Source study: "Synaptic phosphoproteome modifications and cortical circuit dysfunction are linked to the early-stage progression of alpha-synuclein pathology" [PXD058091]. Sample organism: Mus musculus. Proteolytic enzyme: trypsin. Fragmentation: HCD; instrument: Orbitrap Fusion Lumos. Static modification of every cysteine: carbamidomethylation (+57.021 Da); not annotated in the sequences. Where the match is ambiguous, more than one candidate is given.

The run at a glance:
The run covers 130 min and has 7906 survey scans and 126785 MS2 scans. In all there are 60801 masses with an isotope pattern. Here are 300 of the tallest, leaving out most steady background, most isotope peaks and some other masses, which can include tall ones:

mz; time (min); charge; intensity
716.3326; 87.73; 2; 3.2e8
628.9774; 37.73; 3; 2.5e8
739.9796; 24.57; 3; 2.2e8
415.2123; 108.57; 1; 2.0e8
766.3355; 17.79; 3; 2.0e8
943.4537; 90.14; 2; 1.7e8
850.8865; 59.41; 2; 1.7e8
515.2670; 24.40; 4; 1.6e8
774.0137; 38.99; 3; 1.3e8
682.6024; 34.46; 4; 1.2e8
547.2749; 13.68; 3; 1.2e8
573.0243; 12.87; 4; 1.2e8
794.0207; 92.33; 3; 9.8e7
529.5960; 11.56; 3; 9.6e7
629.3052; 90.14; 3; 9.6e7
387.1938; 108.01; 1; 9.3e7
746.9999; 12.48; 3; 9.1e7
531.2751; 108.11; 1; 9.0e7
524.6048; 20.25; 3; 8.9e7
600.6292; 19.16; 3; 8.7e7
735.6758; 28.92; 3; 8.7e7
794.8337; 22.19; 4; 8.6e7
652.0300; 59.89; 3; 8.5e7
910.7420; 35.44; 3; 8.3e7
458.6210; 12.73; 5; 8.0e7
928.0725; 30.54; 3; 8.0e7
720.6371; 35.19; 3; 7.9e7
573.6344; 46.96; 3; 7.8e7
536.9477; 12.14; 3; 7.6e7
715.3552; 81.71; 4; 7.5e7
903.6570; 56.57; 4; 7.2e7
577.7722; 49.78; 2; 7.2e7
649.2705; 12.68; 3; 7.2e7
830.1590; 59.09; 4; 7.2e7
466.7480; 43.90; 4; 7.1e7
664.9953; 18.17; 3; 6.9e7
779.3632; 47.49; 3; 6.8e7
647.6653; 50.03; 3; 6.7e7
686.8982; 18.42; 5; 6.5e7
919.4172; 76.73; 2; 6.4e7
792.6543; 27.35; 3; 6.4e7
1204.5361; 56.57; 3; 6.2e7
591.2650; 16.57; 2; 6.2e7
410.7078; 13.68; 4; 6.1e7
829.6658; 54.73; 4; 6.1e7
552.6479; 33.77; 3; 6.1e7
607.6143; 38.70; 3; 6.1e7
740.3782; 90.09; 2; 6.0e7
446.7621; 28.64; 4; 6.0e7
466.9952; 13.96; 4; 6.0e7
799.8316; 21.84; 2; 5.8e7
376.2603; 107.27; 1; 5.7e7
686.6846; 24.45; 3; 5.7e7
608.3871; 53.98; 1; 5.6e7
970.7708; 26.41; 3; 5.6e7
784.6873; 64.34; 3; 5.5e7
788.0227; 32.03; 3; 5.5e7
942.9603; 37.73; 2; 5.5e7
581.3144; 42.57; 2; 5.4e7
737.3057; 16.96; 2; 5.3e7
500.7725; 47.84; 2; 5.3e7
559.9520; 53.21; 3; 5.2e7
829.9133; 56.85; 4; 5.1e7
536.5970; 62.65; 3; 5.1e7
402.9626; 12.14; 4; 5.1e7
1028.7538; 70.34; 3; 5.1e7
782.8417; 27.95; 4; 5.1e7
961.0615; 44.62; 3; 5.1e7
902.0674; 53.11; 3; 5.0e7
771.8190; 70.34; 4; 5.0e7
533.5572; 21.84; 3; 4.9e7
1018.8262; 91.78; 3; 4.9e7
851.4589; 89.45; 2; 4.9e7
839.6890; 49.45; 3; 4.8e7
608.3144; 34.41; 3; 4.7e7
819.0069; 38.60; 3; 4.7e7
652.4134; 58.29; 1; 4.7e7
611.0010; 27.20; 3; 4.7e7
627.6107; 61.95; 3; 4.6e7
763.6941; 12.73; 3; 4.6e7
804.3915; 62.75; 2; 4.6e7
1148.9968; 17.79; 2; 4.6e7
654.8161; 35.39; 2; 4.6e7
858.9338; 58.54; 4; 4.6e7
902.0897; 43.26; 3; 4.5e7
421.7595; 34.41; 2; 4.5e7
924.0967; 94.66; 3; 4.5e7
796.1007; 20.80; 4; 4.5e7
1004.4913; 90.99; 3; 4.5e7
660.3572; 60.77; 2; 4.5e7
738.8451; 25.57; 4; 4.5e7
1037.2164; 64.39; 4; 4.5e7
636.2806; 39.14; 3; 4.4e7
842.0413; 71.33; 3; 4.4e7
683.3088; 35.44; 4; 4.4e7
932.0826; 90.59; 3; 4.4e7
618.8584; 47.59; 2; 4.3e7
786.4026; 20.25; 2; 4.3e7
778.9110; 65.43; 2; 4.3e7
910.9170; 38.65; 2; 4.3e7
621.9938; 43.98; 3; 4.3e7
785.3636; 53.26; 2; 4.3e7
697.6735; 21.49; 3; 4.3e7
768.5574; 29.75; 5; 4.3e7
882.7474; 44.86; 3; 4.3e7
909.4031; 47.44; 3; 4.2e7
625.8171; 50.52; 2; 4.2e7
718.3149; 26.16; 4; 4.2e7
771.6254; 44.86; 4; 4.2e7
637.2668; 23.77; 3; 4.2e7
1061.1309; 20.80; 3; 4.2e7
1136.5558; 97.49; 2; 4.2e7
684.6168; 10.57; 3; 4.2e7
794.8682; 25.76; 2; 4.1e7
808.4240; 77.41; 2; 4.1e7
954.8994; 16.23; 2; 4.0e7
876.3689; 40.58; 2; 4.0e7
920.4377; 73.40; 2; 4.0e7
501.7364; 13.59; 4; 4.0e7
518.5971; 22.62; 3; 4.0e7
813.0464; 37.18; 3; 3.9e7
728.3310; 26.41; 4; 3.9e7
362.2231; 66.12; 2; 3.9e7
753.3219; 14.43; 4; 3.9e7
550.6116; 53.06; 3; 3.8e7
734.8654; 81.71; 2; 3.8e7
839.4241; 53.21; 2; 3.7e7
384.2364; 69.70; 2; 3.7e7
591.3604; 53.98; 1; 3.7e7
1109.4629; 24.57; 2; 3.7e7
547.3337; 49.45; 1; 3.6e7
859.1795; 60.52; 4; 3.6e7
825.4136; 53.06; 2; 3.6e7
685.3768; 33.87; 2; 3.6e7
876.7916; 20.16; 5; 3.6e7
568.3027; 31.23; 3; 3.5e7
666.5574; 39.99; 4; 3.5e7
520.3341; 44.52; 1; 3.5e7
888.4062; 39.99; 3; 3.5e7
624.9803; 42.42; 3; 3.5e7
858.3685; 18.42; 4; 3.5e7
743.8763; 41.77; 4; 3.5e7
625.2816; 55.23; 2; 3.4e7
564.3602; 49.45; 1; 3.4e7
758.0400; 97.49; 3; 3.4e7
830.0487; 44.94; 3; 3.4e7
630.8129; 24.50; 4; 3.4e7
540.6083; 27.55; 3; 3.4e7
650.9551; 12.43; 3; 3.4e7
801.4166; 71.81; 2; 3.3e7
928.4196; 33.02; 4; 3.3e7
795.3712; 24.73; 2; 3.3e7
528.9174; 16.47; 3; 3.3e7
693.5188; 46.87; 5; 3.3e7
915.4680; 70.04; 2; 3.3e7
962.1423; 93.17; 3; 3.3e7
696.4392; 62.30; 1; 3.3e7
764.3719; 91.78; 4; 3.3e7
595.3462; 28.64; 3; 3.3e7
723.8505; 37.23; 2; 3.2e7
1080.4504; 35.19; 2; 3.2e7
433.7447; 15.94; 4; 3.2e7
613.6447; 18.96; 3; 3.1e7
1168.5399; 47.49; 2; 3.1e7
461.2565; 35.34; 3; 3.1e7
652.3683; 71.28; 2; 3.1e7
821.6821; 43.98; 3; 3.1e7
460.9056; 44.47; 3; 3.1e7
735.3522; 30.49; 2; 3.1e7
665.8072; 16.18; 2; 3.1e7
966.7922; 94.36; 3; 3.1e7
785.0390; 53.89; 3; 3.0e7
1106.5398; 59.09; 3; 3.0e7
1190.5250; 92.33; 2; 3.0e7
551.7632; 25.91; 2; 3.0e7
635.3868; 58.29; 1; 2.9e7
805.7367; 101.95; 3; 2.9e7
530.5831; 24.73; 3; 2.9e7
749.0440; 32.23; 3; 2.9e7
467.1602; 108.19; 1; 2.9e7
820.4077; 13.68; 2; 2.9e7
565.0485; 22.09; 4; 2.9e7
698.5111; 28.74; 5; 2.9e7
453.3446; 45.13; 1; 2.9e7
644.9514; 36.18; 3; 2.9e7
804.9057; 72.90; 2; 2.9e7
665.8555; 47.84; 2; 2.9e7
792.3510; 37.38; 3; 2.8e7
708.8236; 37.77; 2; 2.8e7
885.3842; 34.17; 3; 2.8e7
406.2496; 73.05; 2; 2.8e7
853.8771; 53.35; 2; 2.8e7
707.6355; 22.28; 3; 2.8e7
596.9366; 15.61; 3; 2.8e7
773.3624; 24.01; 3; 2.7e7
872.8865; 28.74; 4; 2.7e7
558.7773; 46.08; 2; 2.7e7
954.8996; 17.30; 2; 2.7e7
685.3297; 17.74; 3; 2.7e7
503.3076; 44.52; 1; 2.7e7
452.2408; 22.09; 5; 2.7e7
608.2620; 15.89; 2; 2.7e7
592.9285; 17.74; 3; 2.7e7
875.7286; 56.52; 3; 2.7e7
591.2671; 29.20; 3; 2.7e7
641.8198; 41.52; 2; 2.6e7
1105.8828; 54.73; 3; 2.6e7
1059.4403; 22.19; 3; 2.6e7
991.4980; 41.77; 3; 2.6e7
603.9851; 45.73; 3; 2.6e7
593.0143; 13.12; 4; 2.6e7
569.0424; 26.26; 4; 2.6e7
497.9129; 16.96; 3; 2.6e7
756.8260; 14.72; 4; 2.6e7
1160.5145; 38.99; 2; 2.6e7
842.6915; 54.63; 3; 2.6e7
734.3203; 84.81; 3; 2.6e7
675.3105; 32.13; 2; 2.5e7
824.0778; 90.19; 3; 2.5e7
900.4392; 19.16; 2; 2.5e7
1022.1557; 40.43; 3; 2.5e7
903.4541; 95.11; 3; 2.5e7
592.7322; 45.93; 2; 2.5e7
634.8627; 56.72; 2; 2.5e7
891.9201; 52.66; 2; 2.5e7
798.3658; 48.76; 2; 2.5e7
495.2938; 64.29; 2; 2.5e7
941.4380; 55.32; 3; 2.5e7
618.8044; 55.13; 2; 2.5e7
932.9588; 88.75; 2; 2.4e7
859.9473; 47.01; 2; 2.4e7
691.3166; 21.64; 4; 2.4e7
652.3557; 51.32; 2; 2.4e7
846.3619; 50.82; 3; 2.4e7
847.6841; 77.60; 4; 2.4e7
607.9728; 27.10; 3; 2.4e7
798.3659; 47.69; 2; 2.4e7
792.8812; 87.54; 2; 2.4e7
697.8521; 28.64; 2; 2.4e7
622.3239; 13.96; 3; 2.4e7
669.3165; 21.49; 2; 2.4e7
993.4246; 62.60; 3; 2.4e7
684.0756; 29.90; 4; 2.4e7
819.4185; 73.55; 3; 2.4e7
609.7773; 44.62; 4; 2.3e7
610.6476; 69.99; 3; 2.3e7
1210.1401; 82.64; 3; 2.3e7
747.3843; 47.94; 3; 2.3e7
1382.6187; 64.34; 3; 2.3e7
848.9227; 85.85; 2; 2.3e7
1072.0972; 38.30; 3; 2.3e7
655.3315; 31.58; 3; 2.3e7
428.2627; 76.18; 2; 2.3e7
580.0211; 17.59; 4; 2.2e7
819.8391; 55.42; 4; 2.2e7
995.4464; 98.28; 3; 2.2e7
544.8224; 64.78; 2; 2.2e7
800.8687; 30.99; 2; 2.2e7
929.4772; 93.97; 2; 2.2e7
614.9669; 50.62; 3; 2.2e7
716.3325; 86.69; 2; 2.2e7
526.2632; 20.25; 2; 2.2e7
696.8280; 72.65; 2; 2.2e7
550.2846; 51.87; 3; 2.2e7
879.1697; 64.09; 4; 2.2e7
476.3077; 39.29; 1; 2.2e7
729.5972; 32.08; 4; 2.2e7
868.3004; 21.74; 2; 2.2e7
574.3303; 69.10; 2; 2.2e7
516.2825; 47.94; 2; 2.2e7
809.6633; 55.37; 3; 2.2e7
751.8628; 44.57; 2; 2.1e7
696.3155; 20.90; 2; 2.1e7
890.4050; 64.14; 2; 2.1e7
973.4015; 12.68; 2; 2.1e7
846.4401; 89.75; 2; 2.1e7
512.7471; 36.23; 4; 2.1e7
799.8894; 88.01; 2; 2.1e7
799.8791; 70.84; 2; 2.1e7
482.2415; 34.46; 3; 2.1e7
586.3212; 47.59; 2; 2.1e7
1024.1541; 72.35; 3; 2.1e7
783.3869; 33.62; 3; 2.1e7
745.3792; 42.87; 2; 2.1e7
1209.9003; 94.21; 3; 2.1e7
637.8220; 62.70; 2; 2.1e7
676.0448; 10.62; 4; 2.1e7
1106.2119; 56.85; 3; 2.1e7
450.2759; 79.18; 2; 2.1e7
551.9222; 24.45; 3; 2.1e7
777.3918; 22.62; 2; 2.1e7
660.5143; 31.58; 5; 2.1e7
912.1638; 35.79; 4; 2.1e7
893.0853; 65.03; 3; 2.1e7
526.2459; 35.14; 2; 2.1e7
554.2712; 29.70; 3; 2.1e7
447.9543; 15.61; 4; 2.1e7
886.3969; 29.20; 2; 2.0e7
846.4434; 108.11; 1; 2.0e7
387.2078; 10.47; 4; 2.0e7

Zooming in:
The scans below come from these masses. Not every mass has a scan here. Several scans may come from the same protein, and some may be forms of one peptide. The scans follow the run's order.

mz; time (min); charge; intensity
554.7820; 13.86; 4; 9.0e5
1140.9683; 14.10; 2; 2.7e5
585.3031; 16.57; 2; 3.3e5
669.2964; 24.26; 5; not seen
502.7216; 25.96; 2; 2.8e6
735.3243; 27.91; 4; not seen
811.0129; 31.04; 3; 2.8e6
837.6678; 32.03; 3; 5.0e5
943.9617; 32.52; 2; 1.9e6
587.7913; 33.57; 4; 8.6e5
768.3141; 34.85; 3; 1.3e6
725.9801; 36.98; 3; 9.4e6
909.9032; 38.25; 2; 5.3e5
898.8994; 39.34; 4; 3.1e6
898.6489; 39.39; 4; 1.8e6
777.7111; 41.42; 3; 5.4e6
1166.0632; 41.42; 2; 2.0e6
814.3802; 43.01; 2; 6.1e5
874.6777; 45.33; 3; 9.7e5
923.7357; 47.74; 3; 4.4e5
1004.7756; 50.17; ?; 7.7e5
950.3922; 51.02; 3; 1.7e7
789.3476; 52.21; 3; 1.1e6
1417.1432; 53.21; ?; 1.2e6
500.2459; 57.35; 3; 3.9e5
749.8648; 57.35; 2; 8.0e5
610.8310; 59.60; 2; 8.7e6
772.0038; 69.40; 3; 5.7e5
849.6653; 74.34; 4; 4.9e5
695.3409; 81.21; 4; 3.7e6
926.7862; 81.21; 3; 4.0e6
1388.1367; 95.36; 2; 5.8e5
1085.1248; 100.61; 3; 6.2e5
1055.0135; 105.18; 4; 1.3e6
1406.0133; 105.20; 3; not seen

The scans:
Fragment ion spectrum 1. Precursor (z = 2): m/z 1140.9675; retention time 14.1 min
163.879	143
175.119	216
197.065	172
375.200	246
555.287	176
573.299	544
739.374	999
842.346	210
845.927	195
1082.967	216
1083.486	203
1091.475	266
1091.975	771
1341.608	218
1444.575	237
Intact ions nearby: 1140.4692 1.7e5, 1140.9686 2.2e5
Annotation:
175.119: y1
375.200: y3
573.299: y5
842.346: b8
555.287: y5-18
739.374: y7-98
1091.475: parent-98^2+
1091.975: parent-98^2+ M+1
ID: VASAESCHSEQQEPS[Phospho]PTAER isolated at M+1 (highly likely, 85%) / anything else (less likely, 15%)
From: Alpha- and gamma-adaptin-binding protein p34 (Aagab, Q8R2R3)

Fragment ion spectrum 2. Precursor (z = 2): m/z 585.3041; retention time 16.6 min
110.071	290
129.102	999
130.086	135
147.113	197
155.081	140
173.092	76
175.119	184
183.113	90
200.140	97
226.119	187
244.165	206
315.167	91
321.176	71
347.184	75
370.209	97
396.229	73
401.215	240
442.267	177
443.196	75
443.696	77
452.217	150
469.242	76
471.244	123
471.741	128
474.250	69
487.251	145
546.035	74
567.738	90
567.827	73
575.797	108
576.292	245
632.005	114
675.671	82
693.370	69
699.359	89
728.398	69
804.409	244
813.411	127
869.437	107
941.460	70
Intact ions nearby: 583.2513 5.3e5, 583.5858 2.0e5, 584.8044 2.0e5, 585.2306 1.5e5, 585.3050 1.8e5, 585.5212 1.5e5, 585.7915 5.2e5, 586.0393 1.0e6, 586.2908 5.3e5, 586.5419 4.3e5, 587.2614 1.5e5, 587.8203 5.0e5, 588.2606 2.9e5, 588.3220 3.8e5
Annotation: none made
ID: unassigned

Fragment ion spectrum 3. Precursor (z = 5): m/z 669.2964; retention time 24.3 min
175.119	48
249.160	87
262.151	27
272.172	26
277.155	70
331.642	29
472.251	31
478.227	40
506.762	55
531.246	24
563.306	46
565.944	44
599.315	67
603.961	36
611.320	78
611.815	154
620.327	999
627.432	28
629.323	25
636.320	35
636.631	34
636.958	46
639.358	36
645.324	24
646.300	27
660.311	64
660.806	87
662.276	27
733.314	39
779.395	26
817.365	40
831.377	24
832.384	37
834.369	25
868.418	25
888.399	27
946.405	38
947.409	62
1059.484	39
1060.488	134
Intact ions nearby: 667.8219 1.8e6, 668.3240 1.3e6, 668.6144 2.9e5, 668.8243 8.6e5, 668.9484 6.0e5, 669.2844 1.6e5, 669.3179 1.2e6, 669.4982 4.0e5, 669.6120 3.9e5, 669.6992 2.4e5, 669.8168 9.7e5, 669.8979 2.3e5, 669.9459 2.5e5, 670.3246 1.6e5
Annotation: none made
ID: none found

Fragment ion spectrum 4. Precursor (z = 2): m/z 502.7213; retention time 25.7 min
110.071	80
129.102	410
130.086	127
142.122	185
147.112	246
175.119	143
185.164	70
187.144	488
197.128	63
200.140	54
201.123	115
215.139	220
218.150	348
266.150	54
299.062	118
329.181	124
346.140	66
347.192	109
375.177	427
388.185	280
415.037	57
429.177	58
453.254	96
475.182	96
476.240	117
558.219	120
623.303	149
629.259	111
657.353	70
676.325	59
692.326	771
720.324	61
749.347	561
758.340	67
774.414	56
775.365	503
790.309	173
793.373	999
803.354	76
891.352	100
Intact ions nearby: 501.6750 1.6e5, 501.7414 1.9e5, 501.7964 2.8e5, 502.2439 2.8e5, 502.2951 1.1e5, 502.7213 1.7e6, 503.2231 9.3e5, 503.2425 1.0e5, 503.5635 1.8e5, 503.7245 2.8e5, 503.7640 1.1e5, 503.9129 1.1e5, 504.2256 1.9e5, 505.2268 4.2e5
Annotation:
147.112: y1
218.150: y2
347.192: y3
476.240: y4
623.303: y5
790.309: y6
891.352: y7
215.139: b2
129.102: y1-18
130.086: y1-17
200.140: y2-18
201.123: y2-17
329.181: y3-18
692.326: y6-98
793.373: y7-98
197.128: b2-18
187.144: a2
ID: ITS[Phospho]FEEAK (almost certain, 99%)
From: Protein phosphatase 3 catalytic subunit alpha (Ppp3ca, P63328)

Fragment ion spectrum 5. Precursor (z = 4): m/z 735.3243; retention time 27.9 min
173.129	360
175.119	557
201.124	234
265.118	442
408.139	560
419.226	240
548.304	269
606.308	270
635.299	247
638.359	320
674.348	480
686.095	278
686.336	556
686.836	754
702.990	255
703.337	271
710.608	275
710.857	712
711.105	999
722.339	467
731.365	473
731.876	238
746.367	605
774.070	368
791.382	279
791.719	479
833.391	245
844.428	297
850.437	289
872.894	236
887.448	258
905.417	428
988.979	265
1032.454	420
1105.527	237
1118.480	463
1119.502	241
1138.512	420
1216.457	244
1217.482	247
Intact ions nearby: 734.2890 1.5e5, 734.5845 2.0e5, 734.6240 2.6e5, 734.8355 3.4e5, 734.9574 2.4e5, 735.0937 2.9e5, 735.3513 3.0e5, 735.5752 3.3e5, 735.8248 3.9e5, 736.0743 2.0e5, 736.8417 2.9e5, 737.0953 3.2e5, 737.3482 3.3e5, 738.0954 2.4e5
Annotation:
419.226: y4
635.299: y6
722.339: y7
1138.512: y11
746.367: y15^2+
201.124: b2
905.417: y9-17
173.129: a2
ID: LSTS[Phospho]PATRDEAAS[Phospho]PGAKDTSLSSEGNTK (less likely, 35%) / LST[Phospho]S[Phospho]PATRDEAASPGAKDTSLSSEGNTK (less likely, 5%) / anything else (about even, 60%)
The peaks do not settle the modification site.
From: Transcription factor 20 (Tcf20, Q9EPQ8), if the peptide is right

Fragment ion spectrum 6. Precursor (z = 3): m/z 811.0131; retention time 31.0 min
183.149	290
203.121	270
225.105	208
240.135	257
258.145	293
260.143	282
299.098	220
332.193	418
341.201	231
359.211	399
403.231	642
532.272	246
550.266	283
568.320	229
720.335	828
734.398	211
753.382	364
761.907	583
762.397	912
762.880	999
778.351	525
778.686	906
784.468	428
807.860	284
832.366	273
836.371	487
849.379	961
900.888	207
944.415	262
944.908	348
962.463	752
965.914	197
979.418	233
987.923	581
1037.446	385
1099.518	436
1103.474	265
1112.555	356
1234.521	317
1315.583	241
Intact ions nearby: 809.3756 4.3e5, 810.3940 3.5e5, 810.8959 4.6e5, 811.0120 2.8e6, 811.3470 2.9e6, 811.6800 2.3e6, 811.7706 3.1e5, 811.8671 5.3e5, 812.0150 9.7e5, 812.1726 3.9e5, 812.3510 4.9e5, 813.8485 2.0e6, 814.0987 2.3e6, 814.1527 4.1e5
Annotation:
332.193: y3
403.231: y4
532.272: y5
720.335: y7
849.379: y8
962.463: y9
1099.518: y10
550.266: y10^2+
260.143: b2
359.211: b3
258.145: y2-17
807.860: y15-98^2+
836.371: y16-98^2+
900.888: y17-98^2+
987.923: y19-98^2+
341.201: b3-18
1234.521: b12-98
965.914: b18-98^2+
778.351: parent-98^3+
778.686: parent-98^3+ M+1
ID: KMVSSEGS[Phospho]TESEHLEGMEAGQK (about even, 60%) / KMVSSEGST[Phospho]ESEHLEGMEAGQK (less likely, 30%) / KMVSSEGSTES[Phospho]EHLEGMEAGQK (less likely, 5%)
The peaks do not settle the modification site.
From: Liprin-alpha-2 (Ppfia2, Q8BSS9)

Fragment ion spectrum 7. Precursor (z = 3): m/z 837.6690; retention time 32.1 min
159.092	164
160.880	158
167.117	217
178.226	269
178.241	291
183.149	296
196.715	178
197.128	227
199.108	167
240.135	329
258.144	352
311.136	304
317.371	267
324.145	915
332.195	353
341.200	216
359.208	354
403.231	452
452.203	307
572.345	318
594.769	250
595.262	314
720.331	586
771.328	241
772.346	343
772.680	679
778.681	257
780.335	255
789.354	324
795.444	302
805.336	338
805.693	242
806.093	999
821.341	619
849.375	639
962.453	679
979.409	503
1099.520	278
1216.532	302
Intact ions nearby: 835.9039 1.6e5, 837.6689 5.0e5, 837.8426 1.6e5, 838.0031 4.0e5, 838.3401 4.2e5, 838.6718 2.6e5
Annotation:
332.195: y3
403.231: y4
720.331: y7
849.375: y8
962.453: y9
1099.520: y10
359.208: b3
258.144: y2-17
341.200: b3-18
ID: KMVSSEGS[Phospho]TES[Phospho]EHLEGMEAGQK (less likely, 15%) / KMVSSEGST[Phospho]ES[Phospho]EHLEGMEAGQK (less likely, 10%) / KMVSS[Phospho]EGSTES[Phospho]EHLEGMEAGQK (less likely, 10%) / KMVSS[Phospho]EGS[Phospho]TESEHLEGMEAGQK (less likely, 10%) / anything else (about even, 55%)
The peaks do not settle the modification site.
From: Liprin-alpha-2 (Ppfia2, Q8BSS9), if the peptide is right

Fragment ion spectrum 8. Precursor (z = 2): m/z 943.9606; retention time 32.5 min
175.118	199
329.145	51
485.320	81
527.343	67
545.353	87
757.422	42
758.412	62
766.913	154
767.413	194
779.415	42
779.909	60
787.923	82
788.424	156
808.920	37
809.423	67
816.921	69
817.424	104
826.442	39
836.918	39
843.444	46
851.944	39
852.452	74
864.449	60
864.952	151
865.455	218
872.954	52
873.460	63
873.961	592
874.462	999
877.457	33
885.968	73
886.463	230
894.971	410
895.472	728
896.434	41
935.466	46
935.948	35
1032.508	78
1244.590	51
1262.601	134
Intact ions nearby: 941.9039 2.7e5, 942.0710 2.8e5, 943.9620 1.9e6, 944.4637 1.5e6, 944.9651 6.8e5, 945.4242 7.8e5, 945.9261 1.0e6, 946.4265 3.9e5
Annotation:
175.118: y1
545.353: y4
757.422: y6
836.918: y13^2+
329.145: b3
527.343: y4-18
826.442: y7-98
787.923: y13-98^2+
1032.508: b9-98
1244.590: b11-98
894.971: parent-98^2+
895.472: parent-98^2+ M+1
ID: VDNLTYRTS[Phospho]PDTLRR (more likely than not, 65%) / VDNLTYRTSPDT[Phospho]LRR (less likely, 15%) / anything else (less likely, 20%)
The peaks do not settle the modification site.
From: Serine/arginine-rich splicing factor 2 (Srsf2, Q62093), if the peptide is right

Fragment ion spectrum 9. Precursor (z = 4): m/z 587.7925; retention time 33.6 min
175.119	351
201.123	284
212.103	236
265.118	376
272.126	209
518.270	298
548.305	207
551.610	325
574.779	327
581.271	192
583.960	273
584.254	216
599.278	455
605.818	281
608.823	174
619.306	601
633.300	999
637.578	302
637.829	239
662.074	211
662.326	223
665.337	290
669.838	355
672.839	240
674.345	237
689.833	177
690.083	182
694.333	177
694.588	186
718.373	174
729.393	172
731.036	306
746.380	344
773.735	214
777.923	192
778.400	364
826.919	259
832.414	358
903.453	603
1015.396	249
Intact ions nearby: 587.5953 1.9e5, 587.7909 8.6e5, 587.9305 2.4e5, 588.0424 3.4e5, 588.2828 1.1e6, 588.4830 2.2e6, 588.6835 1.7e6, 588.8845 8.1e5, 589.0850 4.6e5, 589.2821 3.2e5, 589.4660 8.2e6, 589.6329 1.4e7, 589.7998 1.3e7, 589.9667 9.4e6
Annotation:
574.779: y10^2+
672.839: y12^2+
778.400: y14^2+
826.919: y15^2+
551.610: y15^3+
583.960: y16^3+
599.278: b6
729.393: y14-98^2+
777.923: y15-98^2+
581.271: b6-18
ID: QGQDVAPPPNPVPQRTS[Phospho]PTGPK (about even, 40%) / QGQDVAPPPNPVPQRTSPT[Phospho]GPK (less likely, 10%) / QGQDVAPPPNPVPQRT[Phospho]SPTGPK (less likely, 5%) / anything else (about even, 45%)
The peaks do not settle the modification site.
From: Microtubule-associated protein RP/EB family member 3 (Mapre3, D3Z6G3), if the peptide is right
Likely also present: HM[Oxidation]ALDMGNEIDTQNR (3+), giving y1 175.119, y4 518.270, b5 584.254, y5 633.300, y6 746.380, b9 1015.396

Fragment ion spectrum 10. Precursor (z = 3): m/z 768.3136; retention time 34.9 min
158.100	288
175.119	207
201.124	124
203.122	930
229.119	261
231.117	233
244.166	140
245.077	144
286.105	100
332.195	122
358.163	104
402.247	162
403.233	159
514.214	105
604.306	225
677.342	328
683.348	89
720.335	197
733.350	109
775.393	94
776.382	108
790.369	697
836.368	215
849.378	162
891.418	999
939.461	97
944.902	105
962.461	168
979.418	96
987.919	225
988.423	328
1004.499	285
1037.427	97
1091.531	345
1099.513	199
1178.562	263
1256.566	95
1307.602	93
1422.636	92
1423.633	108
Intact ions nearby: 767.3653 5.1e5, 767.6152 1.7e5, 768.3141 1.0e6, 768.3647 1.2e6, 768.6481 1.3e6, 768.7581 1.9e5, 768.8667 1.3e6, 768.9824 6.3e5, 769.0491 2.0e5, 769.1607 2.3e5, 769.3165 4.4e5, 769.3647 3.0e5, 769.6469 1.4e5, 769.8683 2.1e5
Annotation:
332.195: y3
403.233: y4
720.335: y7
849.378: y8
962.461: y9
1099.513: y10
231.117: b2
836.368: y16-98^2+
987.919: y19-98^2+
203.122: a2
988.423: y19-98^2+ M+1
ID: MVSSEGS[Phospho]TESEHLEGMEAGQK (less likely, 35%) / MVSSEGSTES[Phospho]EHLEGMEAGQK (less likely, 25%) / MVSSEGST[Phospho]ESEHLEGMEAGQK (less likely, 20%) / anything else (less likely, 20%)
The peaks do not settle the modification site.
From: Liprin-alpha-2 (Ppfia2, Q8BSS9)
Likely also present: IDESSLTGESDQVR (2+), giving y1 175.119, b2 229.119, b3 358.163, y3 402.247, y5 604.306, y6 733.350, y7 790.369, y8 891.418, y9 1004.499, y10 1091.531, y11 1178.562, y12 1307.602, y13 1422.636

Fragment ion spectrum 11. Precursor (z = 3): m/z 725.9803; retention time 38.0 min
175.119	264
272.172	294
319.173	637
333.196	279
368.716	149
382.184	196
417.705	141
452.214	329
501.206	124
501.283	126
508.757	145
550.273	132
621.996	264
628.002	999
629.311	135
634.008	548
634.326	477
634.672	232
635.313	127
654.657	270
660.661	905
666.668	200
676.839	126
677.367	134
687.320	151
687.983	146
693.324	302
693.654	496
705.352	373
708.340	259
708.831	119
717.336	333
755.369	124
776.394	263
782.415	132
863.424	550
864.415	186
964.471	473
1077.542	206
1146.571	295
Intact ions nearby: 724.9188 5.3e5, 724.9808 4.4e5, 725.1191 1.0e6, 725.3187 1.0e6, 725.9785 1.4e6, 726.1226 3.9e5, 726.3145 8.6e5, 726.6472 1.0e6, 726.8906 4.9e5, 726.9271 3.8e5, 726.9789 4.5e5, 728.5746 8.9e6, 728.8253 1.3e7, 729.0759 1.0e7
Annotation:
175.119: y1
319.173: y3
634.326: y6
705.352: y7
776.394: y8
863.424: y9
964.471: y10
1077.542: y11
708.831: y14^2+
1146.571: y12-98
382.184: b6-98^2+
417.705: b7-98^2+
501.206: b8-98^2+
693.324: parent-98^3+
693.654: parent-98^3+ M+1
ID: LS[Phospho]RS[Phospho]RTAS[Phospho]LTSAASIDGSR (about even, 40%) / LS[Phospho]RSRT[Phospho]AS[Phospho]LTSAASIDGSR (less likely, 25%) / LSRS[Phospho]RT[Phospho]AS[Phospho]LTSAASIDGSR (less likely, 25%)
The peaks do not settle the modification site.
From: Protein NDRG2 (Ndrg2, Q9QYG0)

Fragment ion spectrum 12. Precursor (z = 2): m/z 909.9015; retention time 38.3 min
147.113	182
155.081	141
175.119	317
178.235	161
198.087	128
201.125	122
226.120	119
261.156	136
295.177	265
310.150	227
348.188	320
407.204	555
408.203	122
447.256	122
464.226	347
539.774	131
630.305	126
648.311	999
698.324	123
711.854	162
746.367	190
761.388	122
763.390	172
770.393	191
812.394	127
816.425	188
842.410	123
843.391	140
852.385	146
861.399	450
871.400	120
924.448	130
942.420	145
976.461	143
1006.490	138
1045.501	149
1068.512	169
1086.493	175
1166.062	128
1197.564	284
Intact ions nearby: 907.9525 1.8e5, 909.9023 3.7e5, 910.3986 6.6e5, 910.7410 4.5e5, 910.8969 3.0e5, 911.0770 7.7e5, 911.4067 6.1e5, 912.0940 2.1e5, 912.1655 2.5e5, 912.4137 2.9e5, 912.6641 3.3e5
Annotation:
310.150: y3
407.204: y4
464.226: y5
648.311: y7
761.388: y8
1006.490: y11
630.305: y7-18
ID: T[Phospho]LSQSSESGTLPSGPPGH (less likely, 25%) / TLSQS[Phospho]SESGTLPSGPPGH (less likely, 25%) / TLS[Phospho]QSSESGTLPSGPPGH (less likely, 15%) / TLSQSS[Phospho]ESGTLPSGPPGH (less likely, 15%) / anything else (less likely, 20%)
The peaks do not settle the modification site.
From: Protein NDRG2 (Ndrg2, Q9QYG0)

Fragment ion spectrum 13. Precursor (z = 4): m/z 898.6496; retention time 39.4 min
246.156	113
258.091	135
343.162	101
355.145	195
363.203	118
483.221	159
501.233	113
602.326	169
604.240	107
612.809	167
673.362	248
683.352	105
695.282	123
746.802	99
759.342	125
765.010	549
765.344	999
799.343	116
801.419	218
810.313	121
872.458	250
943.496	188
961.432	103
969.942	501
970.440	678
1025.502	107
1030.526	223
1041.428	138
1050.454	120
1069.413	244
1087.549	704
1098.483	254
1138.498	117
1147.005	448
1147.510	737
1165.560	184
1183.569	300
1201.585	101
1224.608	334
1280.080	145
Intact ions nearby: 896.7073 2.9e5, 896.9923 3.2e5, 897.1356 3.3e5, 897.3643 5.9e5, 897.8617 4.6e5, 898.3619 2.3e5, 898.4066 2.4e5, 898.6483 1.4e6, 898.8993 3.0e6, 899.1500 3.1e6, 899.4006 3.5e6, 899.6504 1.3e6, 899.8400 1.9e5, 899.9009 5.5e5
Annotation:
602.326: y6
673.362: y7
801.419: y8
872.458: y9
943.496: y10
1030.526: y11
1087.549: y12
1224.608: y13
612.809: y13^2+
969.942: y19^2+
1098.483: y21^2+
1147.005: y22^2+
765.010: y22^3+
343.162: b4
501.233: b6
961.432: y19-17^2+
1138.498: y22-17^2+
483.221: b6-18
1201.585: b14-98
258.091: int. PC
355.145: int. PPC
363.203: int. PPPA
695.282: int. PPCPQD
765.344: y22^3+ M+1
970.440: y19^2+ M+1
1147.510: y22^2+ M+1
ID: GTPSGTPATS[Phospho]PPPAPPCPQDDCVHGSAAQASATAPR (more likely than not, 75%) / GTPSGTPAT[Phospho]SPPPAPPCPQDDCVHGSAAQASATAPR (less likely, 10%) / anything else (less likely, 15%)
The peaks do not settle the modification site.
From: Hamartin (Tsc1, Q9EP53)

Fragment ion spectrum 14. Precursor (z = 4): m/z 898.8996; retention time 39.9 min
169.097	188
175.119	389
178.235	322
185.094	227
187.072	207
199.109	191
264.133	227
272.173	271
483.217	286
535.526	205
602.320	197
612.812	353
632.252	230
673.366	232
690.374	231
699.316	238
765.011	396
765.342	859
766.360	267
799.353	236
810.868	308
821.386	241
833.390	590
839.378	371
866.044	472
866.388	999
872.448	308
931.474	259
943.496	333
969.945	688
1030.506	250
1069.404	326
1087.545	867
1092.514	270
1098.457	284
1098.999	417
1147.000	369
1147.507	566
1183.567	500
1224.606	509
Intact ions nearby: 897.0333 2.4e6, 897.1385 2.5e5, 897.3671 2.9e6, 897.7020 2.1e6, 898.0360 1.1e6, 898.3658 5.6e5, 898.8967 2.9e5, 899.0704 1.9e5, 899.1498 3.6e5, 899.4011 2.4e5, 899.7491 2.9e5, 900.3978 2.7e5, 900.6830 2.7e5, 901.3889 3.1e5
Annotation:
175.119: y1
272.173: y2
602.320: y6
673.366: y7
872.448: y9
943.496: y10
1087.545: y12
1224.606: y13
612.812: y13^2+
969.945: y19^2+
1147.000: y22^2+
765.011: y22^3+
483.217: b6-18
839.378: b10-98
765.342: y22^3+ M+1
1147.507: y22^2+ M+1
ID: GTPSGTPATS[Phospho]PPPAPPCPQDDCVHGSAAQASATAPR isolated at M+1 (less likely, 25%) / GTPSGT[Phospho]PATSPPPAPPCPQDDCVHGSAAQASATAPR isolated at M+1 (less likely, 25%) / GT[Phospho]PSGTPATSPPPAPPCPQDDCVHGSAAQASATAPR isolated at M+1 (less likely, 20%) / GTPS[Phospho]GTPATSPPPAPPCPQDDCVHGSAAQASATAPR isolated at M+1 (less likely, 10%) / anything else (less likely, 20%)
The peaks do not settle the modification site.
From: Hamartin (Tsc1, Q9EP53)

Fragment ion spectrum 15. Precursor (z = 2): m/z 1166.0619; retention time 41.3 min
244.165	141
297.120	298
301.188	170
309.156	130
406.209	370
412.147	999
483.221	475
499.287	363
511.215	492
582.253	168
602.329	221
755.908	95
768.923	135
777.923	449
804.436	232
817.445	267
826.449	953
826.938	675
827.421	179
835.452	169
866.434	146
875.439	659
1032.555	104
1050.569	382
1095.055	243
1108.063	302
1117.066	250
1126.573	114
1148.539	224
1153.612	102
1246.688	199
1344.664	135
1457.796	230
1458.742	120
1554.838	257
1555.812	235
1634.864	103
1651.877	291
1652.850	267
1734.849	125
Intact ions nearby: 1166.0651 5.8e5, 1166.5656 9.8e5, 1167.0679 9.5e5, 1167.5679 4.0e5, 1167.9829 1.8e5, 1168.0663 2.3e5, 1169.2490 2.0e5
Annotation:
244.165: y2
301.188: y3
499.287: y5
1148.539: y10
1344.664: y12
875.439: y16^2+
297.120: b3
412.147: b4
511.215: b5
582.253: b6
1050.569: y10-98
1246.688: y12-98
1457.796: y14-98
1554.838: y15-98
777.923: y15-98^2+
826.449: y16-98^2+
866.434: y16-18^2+
1734.849: b17-98
483.221: a5
1117.066: parent-98^2+
309.156: int. PPN
406.209: int. PPPN
602.329: int. PPPNPV
ID: [Gln->pyro-Glu]-QGQDVAPPPNPVPQRTS[Phospho]PTGPK (highly likely, 90%) / [Gln->pyro-Glu]-QGQDVAPPPNPVPQRT[Phospho]SPTGPK (less likely, 10%)
The peaks do not settle the modification site.
From: Microtubule-associated protein RP/EB family member 3 (Mapre3, D3Z6G3)

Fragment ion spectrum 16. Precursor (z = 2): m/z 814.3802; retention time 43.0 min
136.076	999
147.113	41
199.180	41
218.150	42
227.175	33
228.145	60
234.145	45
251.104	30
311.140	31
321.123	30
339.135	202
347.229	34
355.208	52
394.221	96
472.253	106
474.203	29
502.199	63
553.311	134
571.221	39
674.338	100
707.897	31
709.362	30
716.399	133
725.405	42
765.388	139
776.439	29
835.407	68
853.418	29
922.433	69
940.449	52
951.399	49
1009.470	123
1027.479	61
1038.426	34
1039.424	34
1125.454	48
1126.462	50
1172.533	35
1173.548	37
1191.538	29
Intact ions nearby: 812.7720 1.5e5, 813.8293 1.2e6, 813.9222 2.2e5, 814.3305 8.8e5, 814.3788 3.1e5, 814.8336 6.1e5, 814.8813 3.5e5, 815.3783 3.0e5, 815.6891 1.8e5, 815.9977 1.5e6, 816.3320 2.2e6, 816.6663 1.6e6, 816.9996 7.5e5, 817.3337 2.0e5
Annotation:
147.113: y1
234.145: y2
347.229: y3
228.145: b2
922.433: y8-98
502.199: y8-17^2+
394.221: b4-18
776.439: b8-98
765.388: parent-98^2+
ID: RAPSPVVS[Phospho]PT[Phospho]ELSK (about even, 55%) / RAPS[Phospho]PVVSPT[Phospho]ELSK (less likely, 25%) / RAPS[Phospho]PVVS[Phospho]PTELSK (less likely, 5%)
The peaks do not settle the modification site.
From: SH3 and multiple ankyrin repeat domains protein 2 (Shank2, Q80Z38)

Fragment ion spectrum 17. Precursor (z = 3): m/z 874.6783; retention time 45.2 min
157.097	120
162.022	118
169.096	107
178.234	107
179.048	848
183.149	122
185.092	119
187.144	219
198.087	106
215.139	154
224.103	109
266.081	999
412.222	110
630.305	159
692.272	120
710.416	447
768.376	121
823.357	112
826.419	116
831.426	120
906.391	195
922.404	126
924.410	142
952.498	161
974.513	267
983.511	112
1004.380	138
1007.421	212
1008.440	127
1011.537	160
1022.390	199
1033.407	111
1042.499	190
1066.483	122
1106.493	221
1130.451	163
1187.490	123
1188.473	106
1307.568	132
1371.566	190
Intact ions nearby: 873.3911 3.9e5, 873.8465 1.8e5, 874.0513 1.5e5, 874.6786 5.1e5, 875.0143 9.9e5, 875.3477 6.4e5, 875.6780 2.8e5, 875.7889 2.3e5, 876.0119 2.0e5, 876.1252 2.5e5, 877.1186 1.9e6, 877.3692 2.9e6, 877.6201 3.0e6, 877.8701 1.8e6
Annotation:
179.048: y1
266.081: y2
1033.407: y9
1130.451: y10
1187.490: y11
1371.566: y13
215.139: b2
1307.568: y13-64
412.222: b4-98
187.144: a2
157.097: int. PS-28
185.092: int. PS
ID: TLS[Phospho]QSS[Phospho]ESGTLPSGPPGHTM[Oxidation]EVSC (less likely, 10%) / TLS[Phospho]QSSES[Phospho]GTLPSGPPGHTM[Oxidation]EVSC (less likely, 10%) / TLS[Phospho]QS[Phospho]SESGTLPSGPPGHTM[Oxidation]EVSC (less likely, 10%) / TLS[Phospho]QSSESGT[Phospho]LPSGPPGHTM[Oxidation]EVSC (less likely, 10%) / anything else (about even, 60%)
The peaks do not settle the modification site.
From: Protein NDRG2 (Ndrg2, Q9QYG0), if the peptide is right

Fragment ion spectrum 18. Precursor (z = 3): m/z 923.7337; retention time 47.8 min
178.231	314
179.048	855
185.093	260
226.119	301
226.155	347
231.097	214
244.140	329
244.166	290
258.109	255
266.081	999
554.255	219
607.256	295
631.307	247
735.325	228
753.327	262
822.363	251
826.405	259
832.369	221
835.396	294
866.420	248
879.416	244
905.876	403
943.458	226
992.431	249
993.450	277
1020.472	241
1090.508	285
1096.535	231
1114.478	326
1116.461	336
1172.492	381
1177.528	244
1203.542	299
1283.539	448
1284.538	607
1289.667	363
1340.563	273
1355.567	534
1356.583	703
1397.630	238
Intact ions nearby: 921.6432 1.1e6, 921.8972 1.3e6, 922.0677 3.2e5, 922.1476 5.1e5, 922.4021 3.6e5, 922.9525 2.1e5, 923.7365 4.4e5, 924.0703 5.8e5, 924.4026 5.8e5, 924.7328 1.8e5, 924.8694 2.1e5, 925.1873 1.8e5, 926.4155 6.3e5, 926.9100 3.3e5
Annotation:
179.048: y1
266.081: y2
1114.478: y10
1355.567: y13
244.140: b2
753.327: b6
607.256: b5-18
735.325: b6-18
1203.542: b12-98
1283.539: b12-18
1284.538: b12-18 M+1
ID: SRT[Phospho]LSQSSESGTLPSGPPGHTMEVSC (about even, 45%) / SRTLS[Phospho]QSSESGTLPSGPPGHTMEVSC (less likely, 25%) / S[Phospho]RTLSQSSESGTLPSGPPGHTMEVSC (less likely, 10%) / anything else (less likely, 20%)
The peaks do not settle the modification site.
From: Protein NDRG2 (Ndrg2, Q9QYG0), if the peptide is right

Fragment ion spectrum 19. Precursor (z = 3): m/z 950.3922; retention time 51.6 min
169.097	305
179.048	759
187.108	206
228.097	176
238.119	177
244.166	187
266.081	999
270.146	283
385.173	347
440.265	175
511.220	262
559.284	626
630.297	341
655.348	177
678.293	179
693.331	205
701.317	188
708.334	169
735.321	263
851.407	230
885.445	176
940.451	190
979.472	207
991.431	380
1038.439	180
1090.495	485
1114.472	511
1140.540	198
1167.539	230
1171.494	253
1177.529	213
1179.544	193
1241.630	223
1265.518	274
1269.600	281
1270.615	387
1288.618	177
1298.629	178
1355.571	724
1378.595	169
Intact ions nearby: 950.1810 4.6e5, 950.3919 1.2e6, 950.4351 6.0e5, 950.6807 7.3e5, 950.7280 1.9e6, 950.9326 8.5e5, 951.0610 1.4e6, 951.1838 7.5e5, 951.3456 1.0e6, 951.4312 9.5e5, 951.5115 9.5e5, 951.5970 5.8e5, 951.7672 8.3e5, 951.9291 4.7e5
Annotation:
179.048: y1
266.081: y2
1114.472: y10
1171.494: y11
1355.571: y13
678.293: y13^2+
440.265: b4-98
735.321: b6-98
1038.439: b9-98
ID: S[Phospho]RTLS[Phospho]QSSESGTLPSGPPGHTMEVSC (less likely, 25%) / S[Phospho]RTLSQS[Phospho]SESGTLPSGPPGHTMEVSC (less likely, 15%) / S[Phospho]RTLSQSS[Phospho]ESGTLPSGPPGHTMEVSC (less likely, 10%) / SRT[Phospho]LS[Phospho]QSSESGTLPSGPPGHTMEVSC (less likely, 10%) / anything else (about even, 40%)
The peaks do not settle the modification site.
From: Protein NDRG2 (Ndrg2, Q9QYG0), if the peptide is right

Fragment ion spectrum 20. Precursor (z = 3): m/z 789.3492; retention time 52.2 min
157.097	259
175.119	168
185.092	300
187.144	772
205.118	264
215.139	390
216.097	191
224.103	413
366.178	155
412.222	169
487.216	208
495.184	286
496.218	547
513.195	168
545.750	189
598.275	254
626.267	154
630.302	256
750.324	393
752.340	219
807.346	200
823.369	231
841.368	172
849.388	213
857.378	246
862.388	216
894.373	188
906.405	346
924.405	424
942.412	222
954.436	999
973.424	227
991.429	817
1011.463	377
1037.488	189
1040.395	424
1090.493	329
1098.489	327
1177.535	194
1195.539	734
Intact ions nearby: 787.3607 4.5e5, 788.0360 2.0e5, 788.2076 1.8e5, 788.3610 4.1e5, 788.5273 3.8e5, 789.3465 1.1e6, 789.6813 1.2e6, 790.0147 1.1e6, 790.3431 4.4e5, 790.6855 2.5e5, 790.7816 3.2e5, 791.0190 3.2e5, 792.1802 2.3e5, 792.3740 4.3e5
Annotation:
205.118: y2
857.378: y8
954.436: y9
1011.463: y10
1098.489: y11
1195.539: y12
598.275: y12^2+
215.139: b2
1177.535: y12-18
412.222: b4-98
1040.395: b10-18
942.412: b19-18^2+
187.144: a2
157.097: int. PS-28
185.092: int. PS
216.097: int. QS
ID: TLS[Phospho]QSSESGTLPSGPPGHTMEVS (less likely, 25%) / TLSQSS[Phospho]ESGTLPSGPPGHTMEVS (less likely, 25%) / TLSQSSES[Phospho]GTLPSGPPGHTMEVS (less likely, 20%) / TLSQS[Phospho]SESGTLPSGPPGHTMEVS (less likely, 15%) / anything else (less likely, 15%)
The peaks do not settle the modification site.
From: Protein NDRG2 (Ndrg2, Q9QYG0)

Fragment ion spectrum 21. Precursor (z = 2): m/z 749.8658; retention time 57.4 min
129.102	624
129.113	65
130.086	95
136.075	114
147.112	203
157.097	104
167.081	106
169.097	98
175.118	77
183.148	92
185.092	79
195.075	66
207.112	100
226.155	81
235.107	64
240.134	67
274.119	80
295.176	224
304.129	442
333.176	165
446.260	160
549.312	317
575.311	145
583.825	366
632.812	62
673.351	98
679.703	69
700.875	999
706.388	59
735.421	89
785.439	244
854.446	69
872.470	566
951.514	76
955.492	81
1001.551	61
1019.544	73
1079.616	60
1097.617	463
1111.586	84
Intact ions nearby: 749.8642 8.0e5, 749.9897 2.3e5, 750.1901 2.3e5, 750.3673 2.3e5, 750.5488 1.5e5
Annotation:
147.112: y1
333.176: y3
446.260: y4
785.439: y7
872.470: y8
1097.617: y10
549.312: y10^2+
632.812: y11^2+
235.107: b2
129.102: y1-18
130.086: y1-17
1079.616: y10-18
583.825: y11-98^2+
304.129: b3-98
955.492: b9-98
207.112: a2
700.875: parent-98^2+
157.097: int. SP-28
167.081: int. SP-18
185.092: int. SP
226.155: int. PK
ID: SFS[Phospho]PKSPLELGEK (almost certain, 99%)
From: NGFI-A-binding protein 2 (Nab2, Q61127)

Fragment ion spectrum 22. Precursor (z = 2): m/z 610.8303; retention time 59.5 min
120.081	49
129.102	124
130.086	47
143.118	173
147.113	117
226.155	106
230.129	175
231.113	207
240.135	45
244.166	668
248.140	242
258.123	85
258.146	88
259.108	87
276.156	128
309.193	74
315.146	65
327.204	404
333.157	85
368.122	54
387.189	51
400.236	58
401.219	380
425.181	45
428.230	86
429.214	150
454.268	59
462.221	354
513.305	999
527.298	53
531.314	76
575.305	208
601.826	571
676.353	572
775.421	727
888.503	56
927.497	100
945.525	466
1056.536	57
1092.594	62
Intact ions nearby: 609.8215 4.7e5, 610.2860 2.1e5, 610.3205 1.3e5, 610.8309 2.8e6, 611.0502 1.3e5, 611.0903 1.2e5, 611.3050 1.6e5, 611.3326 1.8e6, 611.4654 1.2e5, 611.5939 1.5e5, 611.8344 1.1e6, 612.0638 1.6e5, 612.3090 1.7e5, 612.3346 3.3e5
Annotation:
147.113: y1
276.156: y2
462.221: y4
575.305: y5
676.353: y6
775.421: y7
888.503: y8
945.525: y9
1092.594: y10
333.157: b3
129.102: y1-18
130.086: y1-17
258.146: y2-18
387.189: y3-18
258.123: b2-18
259.108: b2-17
315.146: b3-18
428.230: b4-18
429.214: b4-17
527.298: b5-18
927.497: b9-18
1056.536: b10-18
248.140: a2
601.826: parent-18^2+
120.081: F immonium
ID: QFGIVTIGEEK (almost certain, 99%)
From: Neuronal membrane glycoprotein M6-a (Gpm6a, P35802)

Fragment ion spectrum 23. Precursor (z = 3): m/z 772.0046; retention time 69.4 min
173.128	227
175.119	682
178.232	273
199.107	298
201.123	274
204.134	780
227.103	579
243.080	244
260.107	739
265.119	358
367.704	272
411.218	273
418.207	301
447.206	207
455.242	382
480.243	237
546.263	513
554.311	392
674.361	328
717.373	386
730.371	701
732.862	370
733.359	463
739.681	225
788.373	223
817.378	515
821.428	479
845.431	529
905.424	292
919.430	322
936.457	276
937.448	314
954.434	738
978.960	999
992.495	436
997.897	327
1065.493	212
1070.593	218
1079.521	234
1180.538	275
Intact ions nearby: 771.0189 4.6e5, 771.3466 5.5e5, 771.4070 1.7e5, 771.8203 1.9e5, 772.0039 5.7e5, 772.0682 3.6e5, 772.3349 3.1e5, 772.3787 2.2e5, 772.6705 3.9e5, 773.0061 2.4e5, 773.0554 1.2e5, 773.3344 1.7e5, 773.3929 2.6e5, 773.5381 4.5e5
Annotation:
204.134: y2
480.243: y4
817.378: y7
954.434: y8
732.862: y13^2+
260.107: b2
788.373: y14-18^2+
905.424: y16-98^2+
978.960: y17-98^2+
243.080: b2-17
733.359: y13^2+ M+1
ID: MQFS[Phospho]FEGPEKVHSSYFEGK (highly likely, 90%)
From: IQ motif and SEC7 domain-containing protein 1 (Iqsec1, Q8R0S2)

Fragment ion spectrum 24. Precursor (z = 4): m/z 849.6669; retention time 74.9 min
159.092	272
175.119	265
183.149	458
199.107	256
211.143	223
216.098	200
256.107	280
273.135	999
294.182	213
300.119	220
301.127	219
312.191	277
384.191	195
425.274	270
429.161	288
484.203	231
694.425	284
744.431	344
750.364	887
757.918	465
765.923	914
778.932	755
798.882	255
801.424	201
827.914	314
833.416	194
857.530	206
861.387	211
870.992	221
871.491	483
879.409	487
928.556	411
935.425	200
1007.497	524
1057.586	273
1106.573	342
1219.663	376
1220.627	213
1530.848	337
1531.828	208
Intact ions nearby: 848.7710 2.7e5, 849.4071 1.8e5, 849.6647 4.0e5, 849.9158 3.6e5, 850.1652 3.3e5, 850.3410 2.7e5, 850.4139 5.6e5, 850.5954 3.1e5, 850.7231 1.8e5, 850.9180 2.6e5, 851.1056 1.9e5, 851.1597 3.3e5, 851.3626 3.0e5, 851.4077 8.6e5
Annotation:
750.364: y8
879.409: y9
1007.497: y10
1106.573: y11
1219.663: y12
1530.848: y15
765.923: y15^2+
870.992: y17^2+
216.098: b2
861.387: y9-18
294.182: int. IPT-18
312.191: int. IPT
425.274: int. IPTI
ID: QSNVEDS[Phospho]PEKTCSIPIPTIIVKEPSTSSSGK (about even, 60%) / QSNVEDSPEKTCS[Phospho]IPIPTIIVKEPSTSSSGK (less likely, 15%) / QSNVEDSPEKT[Phospho]CSIPIPTIIVKEPSTSSSGK (less likely, 5%) / anything else (less likely, 20%)
The peaks do not settle the modification site.
From: SH3 and multiple ankyrin repeat domains protein 2 (Shank2, Q80Z38)

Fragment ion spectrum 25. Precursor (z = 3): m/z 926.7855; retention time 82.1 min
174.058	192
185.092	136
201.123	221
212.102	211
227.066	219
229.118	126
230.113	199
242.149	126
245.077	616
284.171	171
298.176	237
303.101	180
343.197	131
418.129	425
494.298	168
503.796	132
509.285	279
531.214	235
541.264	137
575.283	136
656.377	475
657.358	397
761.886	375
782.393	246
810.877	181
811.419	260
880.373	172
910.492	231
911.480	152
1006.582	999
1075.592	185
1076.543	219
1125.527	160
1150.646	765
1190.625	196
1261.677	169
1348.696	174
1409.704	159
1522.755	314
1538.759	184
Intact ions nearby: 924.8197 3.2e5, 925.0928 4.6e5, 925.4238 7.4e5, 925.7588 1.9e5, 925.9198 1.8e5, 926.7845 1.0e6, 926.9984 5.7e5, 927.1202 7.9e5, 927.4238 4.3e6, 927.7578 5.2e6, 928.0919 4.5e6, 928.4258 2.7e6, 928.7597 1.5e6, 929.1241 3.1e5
Annotation:
284.171: y2
509.285: y4
880.373: y7
230.113: b2
343.197: b3
782.393: y7-98
910.492: y8-98
1409.704: y13-98
1538.759: y14-98
212.102: b2-18
541.264: b5-17
ID: QTLQSATVEAIEADEAIKGFS[Phospho]PQHK (highly likely, 90%)
From: Protein phosphatase 3 catalytic subunit alpha (Ppp3ca, P63328)

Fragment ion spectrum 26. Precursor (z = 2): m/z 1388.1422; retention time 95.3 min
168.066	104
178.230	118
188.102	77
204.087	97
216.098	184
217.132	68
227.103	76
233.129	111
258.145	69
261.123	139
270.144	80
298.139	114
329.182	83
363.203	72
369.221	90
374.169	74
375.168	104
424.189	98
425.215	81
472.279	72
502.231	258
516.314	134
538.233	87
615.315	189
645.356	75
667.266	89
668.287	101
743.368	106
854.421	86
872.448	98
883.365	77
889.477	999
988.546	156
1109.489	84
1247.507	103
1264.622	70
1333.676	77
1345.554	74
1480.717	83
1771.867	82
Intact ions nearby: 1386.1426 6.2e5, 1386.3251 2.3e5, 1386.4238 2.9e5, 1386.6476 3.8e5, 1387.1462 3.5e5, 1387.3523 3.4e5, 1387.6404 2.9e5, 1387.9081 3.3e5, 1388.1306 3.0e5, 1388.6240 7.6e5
Annotation:
516.314: y4
645.356: y5
889.477: y7
988.546: y8
216.098: b2
329.182: b3
1109.489: b9
258.145: y2-17
872.448: y7-17
1333.676: y11-98
425.215: b4-18
188.102: a2
233.129: int. PY-28
261.123: int. PY
374.169: int. PFE
375.168: int. NPY
424.189: int. PYY
502.231: int. PFEQ
538.233: int. NPYY
615.315: int. PFEQI
743.368: int. PFEQIQ
ID: NTLNPYYNESFS[Phospho]FEVPFEQIQK isolated at M+1 (more likely than not, 80%) / NTLNPYYNES[Phospho]FSFEVPFEQIQK isolated at M+1 (less likely, 10%)
The peaks do not settle the modification site.
From: Synaptotagmin-1 (Syt1, P46096)

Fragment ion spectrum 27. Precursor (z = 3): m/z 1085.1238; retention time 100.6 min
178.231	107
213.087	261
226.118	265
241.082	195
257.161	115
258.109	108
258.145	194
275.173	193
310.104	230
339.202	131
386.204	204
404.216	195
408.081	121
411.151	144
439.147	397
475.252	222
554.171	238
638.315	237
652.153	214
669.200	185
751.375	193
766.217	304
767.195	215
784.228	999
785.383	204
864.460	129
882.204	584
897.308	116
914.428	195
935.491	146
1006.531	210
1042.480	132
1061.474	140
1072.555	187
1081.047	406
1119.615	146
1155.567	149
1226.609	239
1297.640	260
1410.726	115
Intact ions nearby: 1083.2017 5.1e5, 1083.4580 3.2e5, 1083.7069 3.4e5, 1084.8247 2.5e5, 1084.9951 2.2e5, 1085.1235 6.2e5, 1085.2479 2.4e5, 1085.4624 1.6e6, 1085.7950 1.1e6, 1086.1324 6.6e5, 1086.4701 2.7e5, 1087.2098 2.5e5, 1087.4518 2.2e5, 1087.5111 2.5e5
Annotation:
275.173: y2
404.216: y3
475.252: y4
638.315: y5
785.383: y6
914.428: y7
1042.480: y8
1155.567: y9
1226.609: y10
1297.640: y11
1410.726: y12
1081.047: y19^2+
257.161: y2-18
258.145: y2-17
386.204: y3-18
241.082: b2-98
408.081: b3-98
652.153: b5-98
882.204: b7-98
226.118: int. PQ
258.109: int. QE
339.202: int. IPQ
ID: [Acetyl]-S[Phospho]ES[Phospho]EDDDIPQLSSHTLAALQEFYAEQK (almost certain, 99%)
From: EEF1A lysine methyltransferase 1 (Eef1akmt1, Q9CY45)

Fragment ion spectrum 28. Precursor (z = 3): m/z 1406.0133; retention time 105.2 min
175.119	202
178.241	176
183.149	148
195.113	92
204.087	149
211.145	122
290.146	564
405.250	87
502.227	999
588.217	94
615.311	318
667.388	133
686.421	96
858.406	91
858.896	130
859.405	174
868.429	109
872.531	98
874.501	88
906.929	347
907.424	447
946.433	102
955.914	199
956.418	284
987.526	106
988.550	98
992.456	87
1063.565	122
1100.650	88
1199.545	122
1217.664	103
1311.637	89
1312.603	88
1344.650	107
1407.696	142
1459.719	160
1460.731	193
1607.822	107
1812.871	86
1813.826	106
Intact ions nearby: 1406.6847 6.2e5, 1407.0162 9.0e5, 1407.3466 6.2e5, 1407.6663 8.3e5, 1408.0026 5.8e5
Annotation:
175.119: y1
290.146: y2
502.227: y4
615.311: y5
211.145: b2
405.250: b4
686.421: b7
872.531: b9
946.433: y8-98
183.149: a2
195.113: int. PP
ID: IPPPPLASVDLDEDFLFTEPLPPPLEFANS[Phospho]FDIPDDR (highly likely, 90%)
From: SH3 and multiple ankyrin repeat domains protein 2 (Shank2, Q80Z38)

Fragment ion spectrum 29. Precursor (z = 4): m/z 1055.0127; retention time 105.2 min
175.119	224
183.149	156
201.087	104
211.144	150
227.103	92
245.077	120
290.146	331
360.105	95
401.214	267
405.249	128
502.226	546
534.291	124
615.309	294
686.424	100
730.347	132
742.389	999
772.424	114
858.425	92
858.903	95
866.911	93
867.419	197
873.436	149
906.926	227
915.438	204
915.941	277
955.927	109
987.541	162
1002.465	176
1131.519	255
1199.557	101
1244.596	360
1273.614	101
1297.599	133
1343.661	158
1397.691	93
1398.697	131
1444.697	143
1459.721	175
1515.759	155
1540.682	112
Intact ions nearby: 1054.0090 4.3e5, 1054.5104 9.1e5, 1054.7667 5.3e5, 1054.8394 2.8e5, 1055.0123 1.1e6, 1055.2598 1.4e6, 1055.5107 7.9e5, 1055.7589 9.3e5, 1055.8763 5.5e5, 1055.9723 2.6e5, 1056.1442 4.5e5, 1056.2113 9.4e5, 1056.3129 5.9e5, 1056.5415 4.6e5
Annotation:
175.119: y1
290.146: y2
502.226: y4
615.309: y5
866.911: y15^2+
915.438: y16^2+
211.144: b2
405.249: b4
686.424: b7
987.541: b10
1459.721: b14
906.926: y16-17^2+
183.149: a2
227.103: int. EP
245.077: int. DE
360.105: int. DED
534.291: int. PPPLE
867.419: y15^2+ M+1
915.941: y16^2+ M+1
ID: IPPPPLASVDLDEDFLFT[Phospho]EPLPPPLEFANSFDIPDDR isolated at M+1 (more likely than not, 70%) / IPPPPLASVDLDEDFLFTEPLPPPLEFANS[Phospho]FDIPDDR isolated at M+1 (less likely, 10%) / IPPPPLAS[Phospho]VDLDEDFLFTEPLPPPLEFANSFDIPDDR isolated at M+1 (less likely, 5%)
The peaks do not settle the modification site.
From: SH3 and multiple ankyrin repeat domains protein 2 (Shank2, Q80Z38)

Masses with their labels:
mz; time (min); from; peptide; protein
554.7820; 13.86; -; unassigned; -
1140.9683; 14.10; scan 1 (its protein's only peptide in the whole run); VASAESCHSEQQEPS[Phospho]PTAER isolated at M+1; Aagab (rests on one peptide)
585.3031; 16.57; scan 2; unassigned; -
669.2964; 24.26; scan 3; unassigned; -
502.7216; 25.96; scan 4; ITS[Phospho]FEEAK; Ppp3ca
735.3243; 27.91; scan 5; LSTS[Phospho]PATRDEAAS[Phospho]PGAKDTSLSSEGNTK (only a guess); Tcf20, if the peptide is right
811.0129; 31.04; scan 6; KMVSSEGS[Phospho]TESEHLEGMEAGQK (site uncertain); Ppfia2
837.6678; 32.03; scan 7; KMVSSEGS[Phospho]TES[Phospho]EHLEGMEAGQK (only a guess); Ppfia2, if the peptide is right
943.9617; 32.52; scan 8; VDNLTYRTS[Phospho]PDTLRR (uncertain); Srsf2, if the peptide is right
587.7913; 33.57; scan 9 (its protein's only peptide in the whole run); QGQDVAPPPNPVPQRTS[Phospho]PTGPK (only a guess); Mapre3, if the peptide is right (rests on one peptide)
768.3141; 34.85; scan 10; MVSSEGS[Phospho]TESEHLEGMEAGQK (site uncertain); Ppfia2
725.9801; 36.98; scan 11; LS[Phospho]RS[Phospho]RTAS[Phospho]LTSAASIDGSR (site uncertain); Ndrg2
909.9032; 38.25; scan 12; T[Phospho]LSQSSESGTLPSGPPGH (site uncertain); Ndrg2
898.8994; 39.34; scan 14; GTPSGTPATS[Phospho]PPPAPPCPQDDCVHGSAAQASATAPR isolated at M+1 (site uncertain); Tsc1
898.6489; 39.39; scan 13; GTPSGTPATS[Phospho]PPPAPPCPQDDCVHGSAAQASATAPR (site uncertain); Tsc1
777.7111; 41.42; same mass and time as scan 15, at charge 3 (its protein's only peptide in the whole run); [Gln->pyro-Glu]-QGQDVAPPPNPVPQRTS[Phospho]PTGPK (site uncertain); Mapre3 (rests on one peptide)
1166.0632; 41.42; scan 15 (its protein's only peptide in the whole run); [Gln->pyro-Glu]-QGQDVAPPPNPVPQRTS[Phospho]PTGPK (site uncertain); Mapre3 (rests on one peptide)
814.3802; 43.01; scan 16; RAPSPVVS[Phospho]PT[Phospho]ELSK (site uncertain); Shank2
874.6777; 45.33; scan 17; TLS[Phospho]QSS[Phospho]ESGTLPSGPPGHTM[Oxidation]EVSC (only a guess); Ndrg2, if the peptide is right
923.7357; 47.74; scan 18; SRT[Phospho]LSQSSESGTLPSGPPGHTMEVSC (only a guess); Ndrg2, if the peptide is right
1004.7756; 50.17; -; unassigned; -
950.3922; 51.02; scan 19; S[Phospho]RTLS[Phospho]QSSESGTLPSGPPGHTMEVSC (only a guess); Ndrg2, if the peptide is right
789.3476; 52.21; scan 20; TLS[Phospho]QSSESGTLPSGPPGHTMEVS (site uncertain); Ndrg2
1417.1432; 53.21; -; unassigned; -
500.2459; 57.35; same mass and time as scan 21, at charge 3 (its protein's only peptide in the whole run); SFS[Phospho]PKSPLELGEK; Nab2 (rests on one peptide)
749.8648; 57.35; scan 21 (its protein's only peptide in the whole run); SFS[Phospho]PKSPLELGEK; Nab2 (rests on one peptide)
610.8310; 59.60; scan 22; QFGIVTIGEEK; Gpm6a
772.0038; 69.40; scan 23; MQFS[Phospho]FEGPEKVHSSYFEGK; Iqsec1
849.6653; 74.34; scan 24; QSNVEDS[Phospho]PEKTCSIPIPTIIVKEPSTSSSGK (site uncertain); Shank2
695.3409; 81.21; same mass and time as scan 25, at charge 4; QTLQSATVEAIEADEAIKGFS[Phospho]PQHK; Ppp3ca
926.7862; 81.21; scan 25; QTLQSATVEAIEADEAIKGFS[Phospho]PQHK; Ppp3ca
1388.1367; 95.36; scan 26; NTLNPYYNESFS[Phospho]FEVPFEQIQK isolated at M+1 (site uncertain); Syt1
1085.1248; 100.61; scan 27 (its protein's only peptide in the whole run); [Acetyl]-S[Phospho]ES[Phospho]EDDDIPQLSSHTLAALQEFYAEQK; Eef1akmt1 (rests on one peptide)
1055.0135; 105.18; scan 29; IPPPPLASVDLDEDFLFT[Phospho]EPLPPPLEFANSFDIPDDR isolated at M+1 (site uncertain); Shank2
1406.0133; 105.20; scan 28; IPPPPLASVDLDEDFLFTEPLPPPLEFANS[Phospho]FDIPDDR; Shank2

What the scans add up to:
- Scans 4 and 25: 2 peptides of Protein phosphatase 3 catalytic subunit alpha (Ppp3ca, P63328). These scans cover residues 442-474 of its 521 residues.
- Scans 6 and 10: 2 peptides of Liprin-alpha-2 (Ppfia2, Q8BSS9). These scans cover residues 229-250 of its 1257 residues. Scan 7 may belong here too.
- Scans 11, 12 and 20: 3 peptides of Protein NDRG2 (Ndrg2, Q9QYG0). These scans cover residues 325-343 and 348-370 of its 371 residues. Scans 17, 18 and 19 may belong here too.
- Scans 16, 24, 28 and 29: 3 peptides of SH3 and multiple ankyrin repeat domains protein 2 (Shank2, Q80Z38). These scans cover residues 642-672, 1016-1052 and 1331-1344 of its 1476 residues.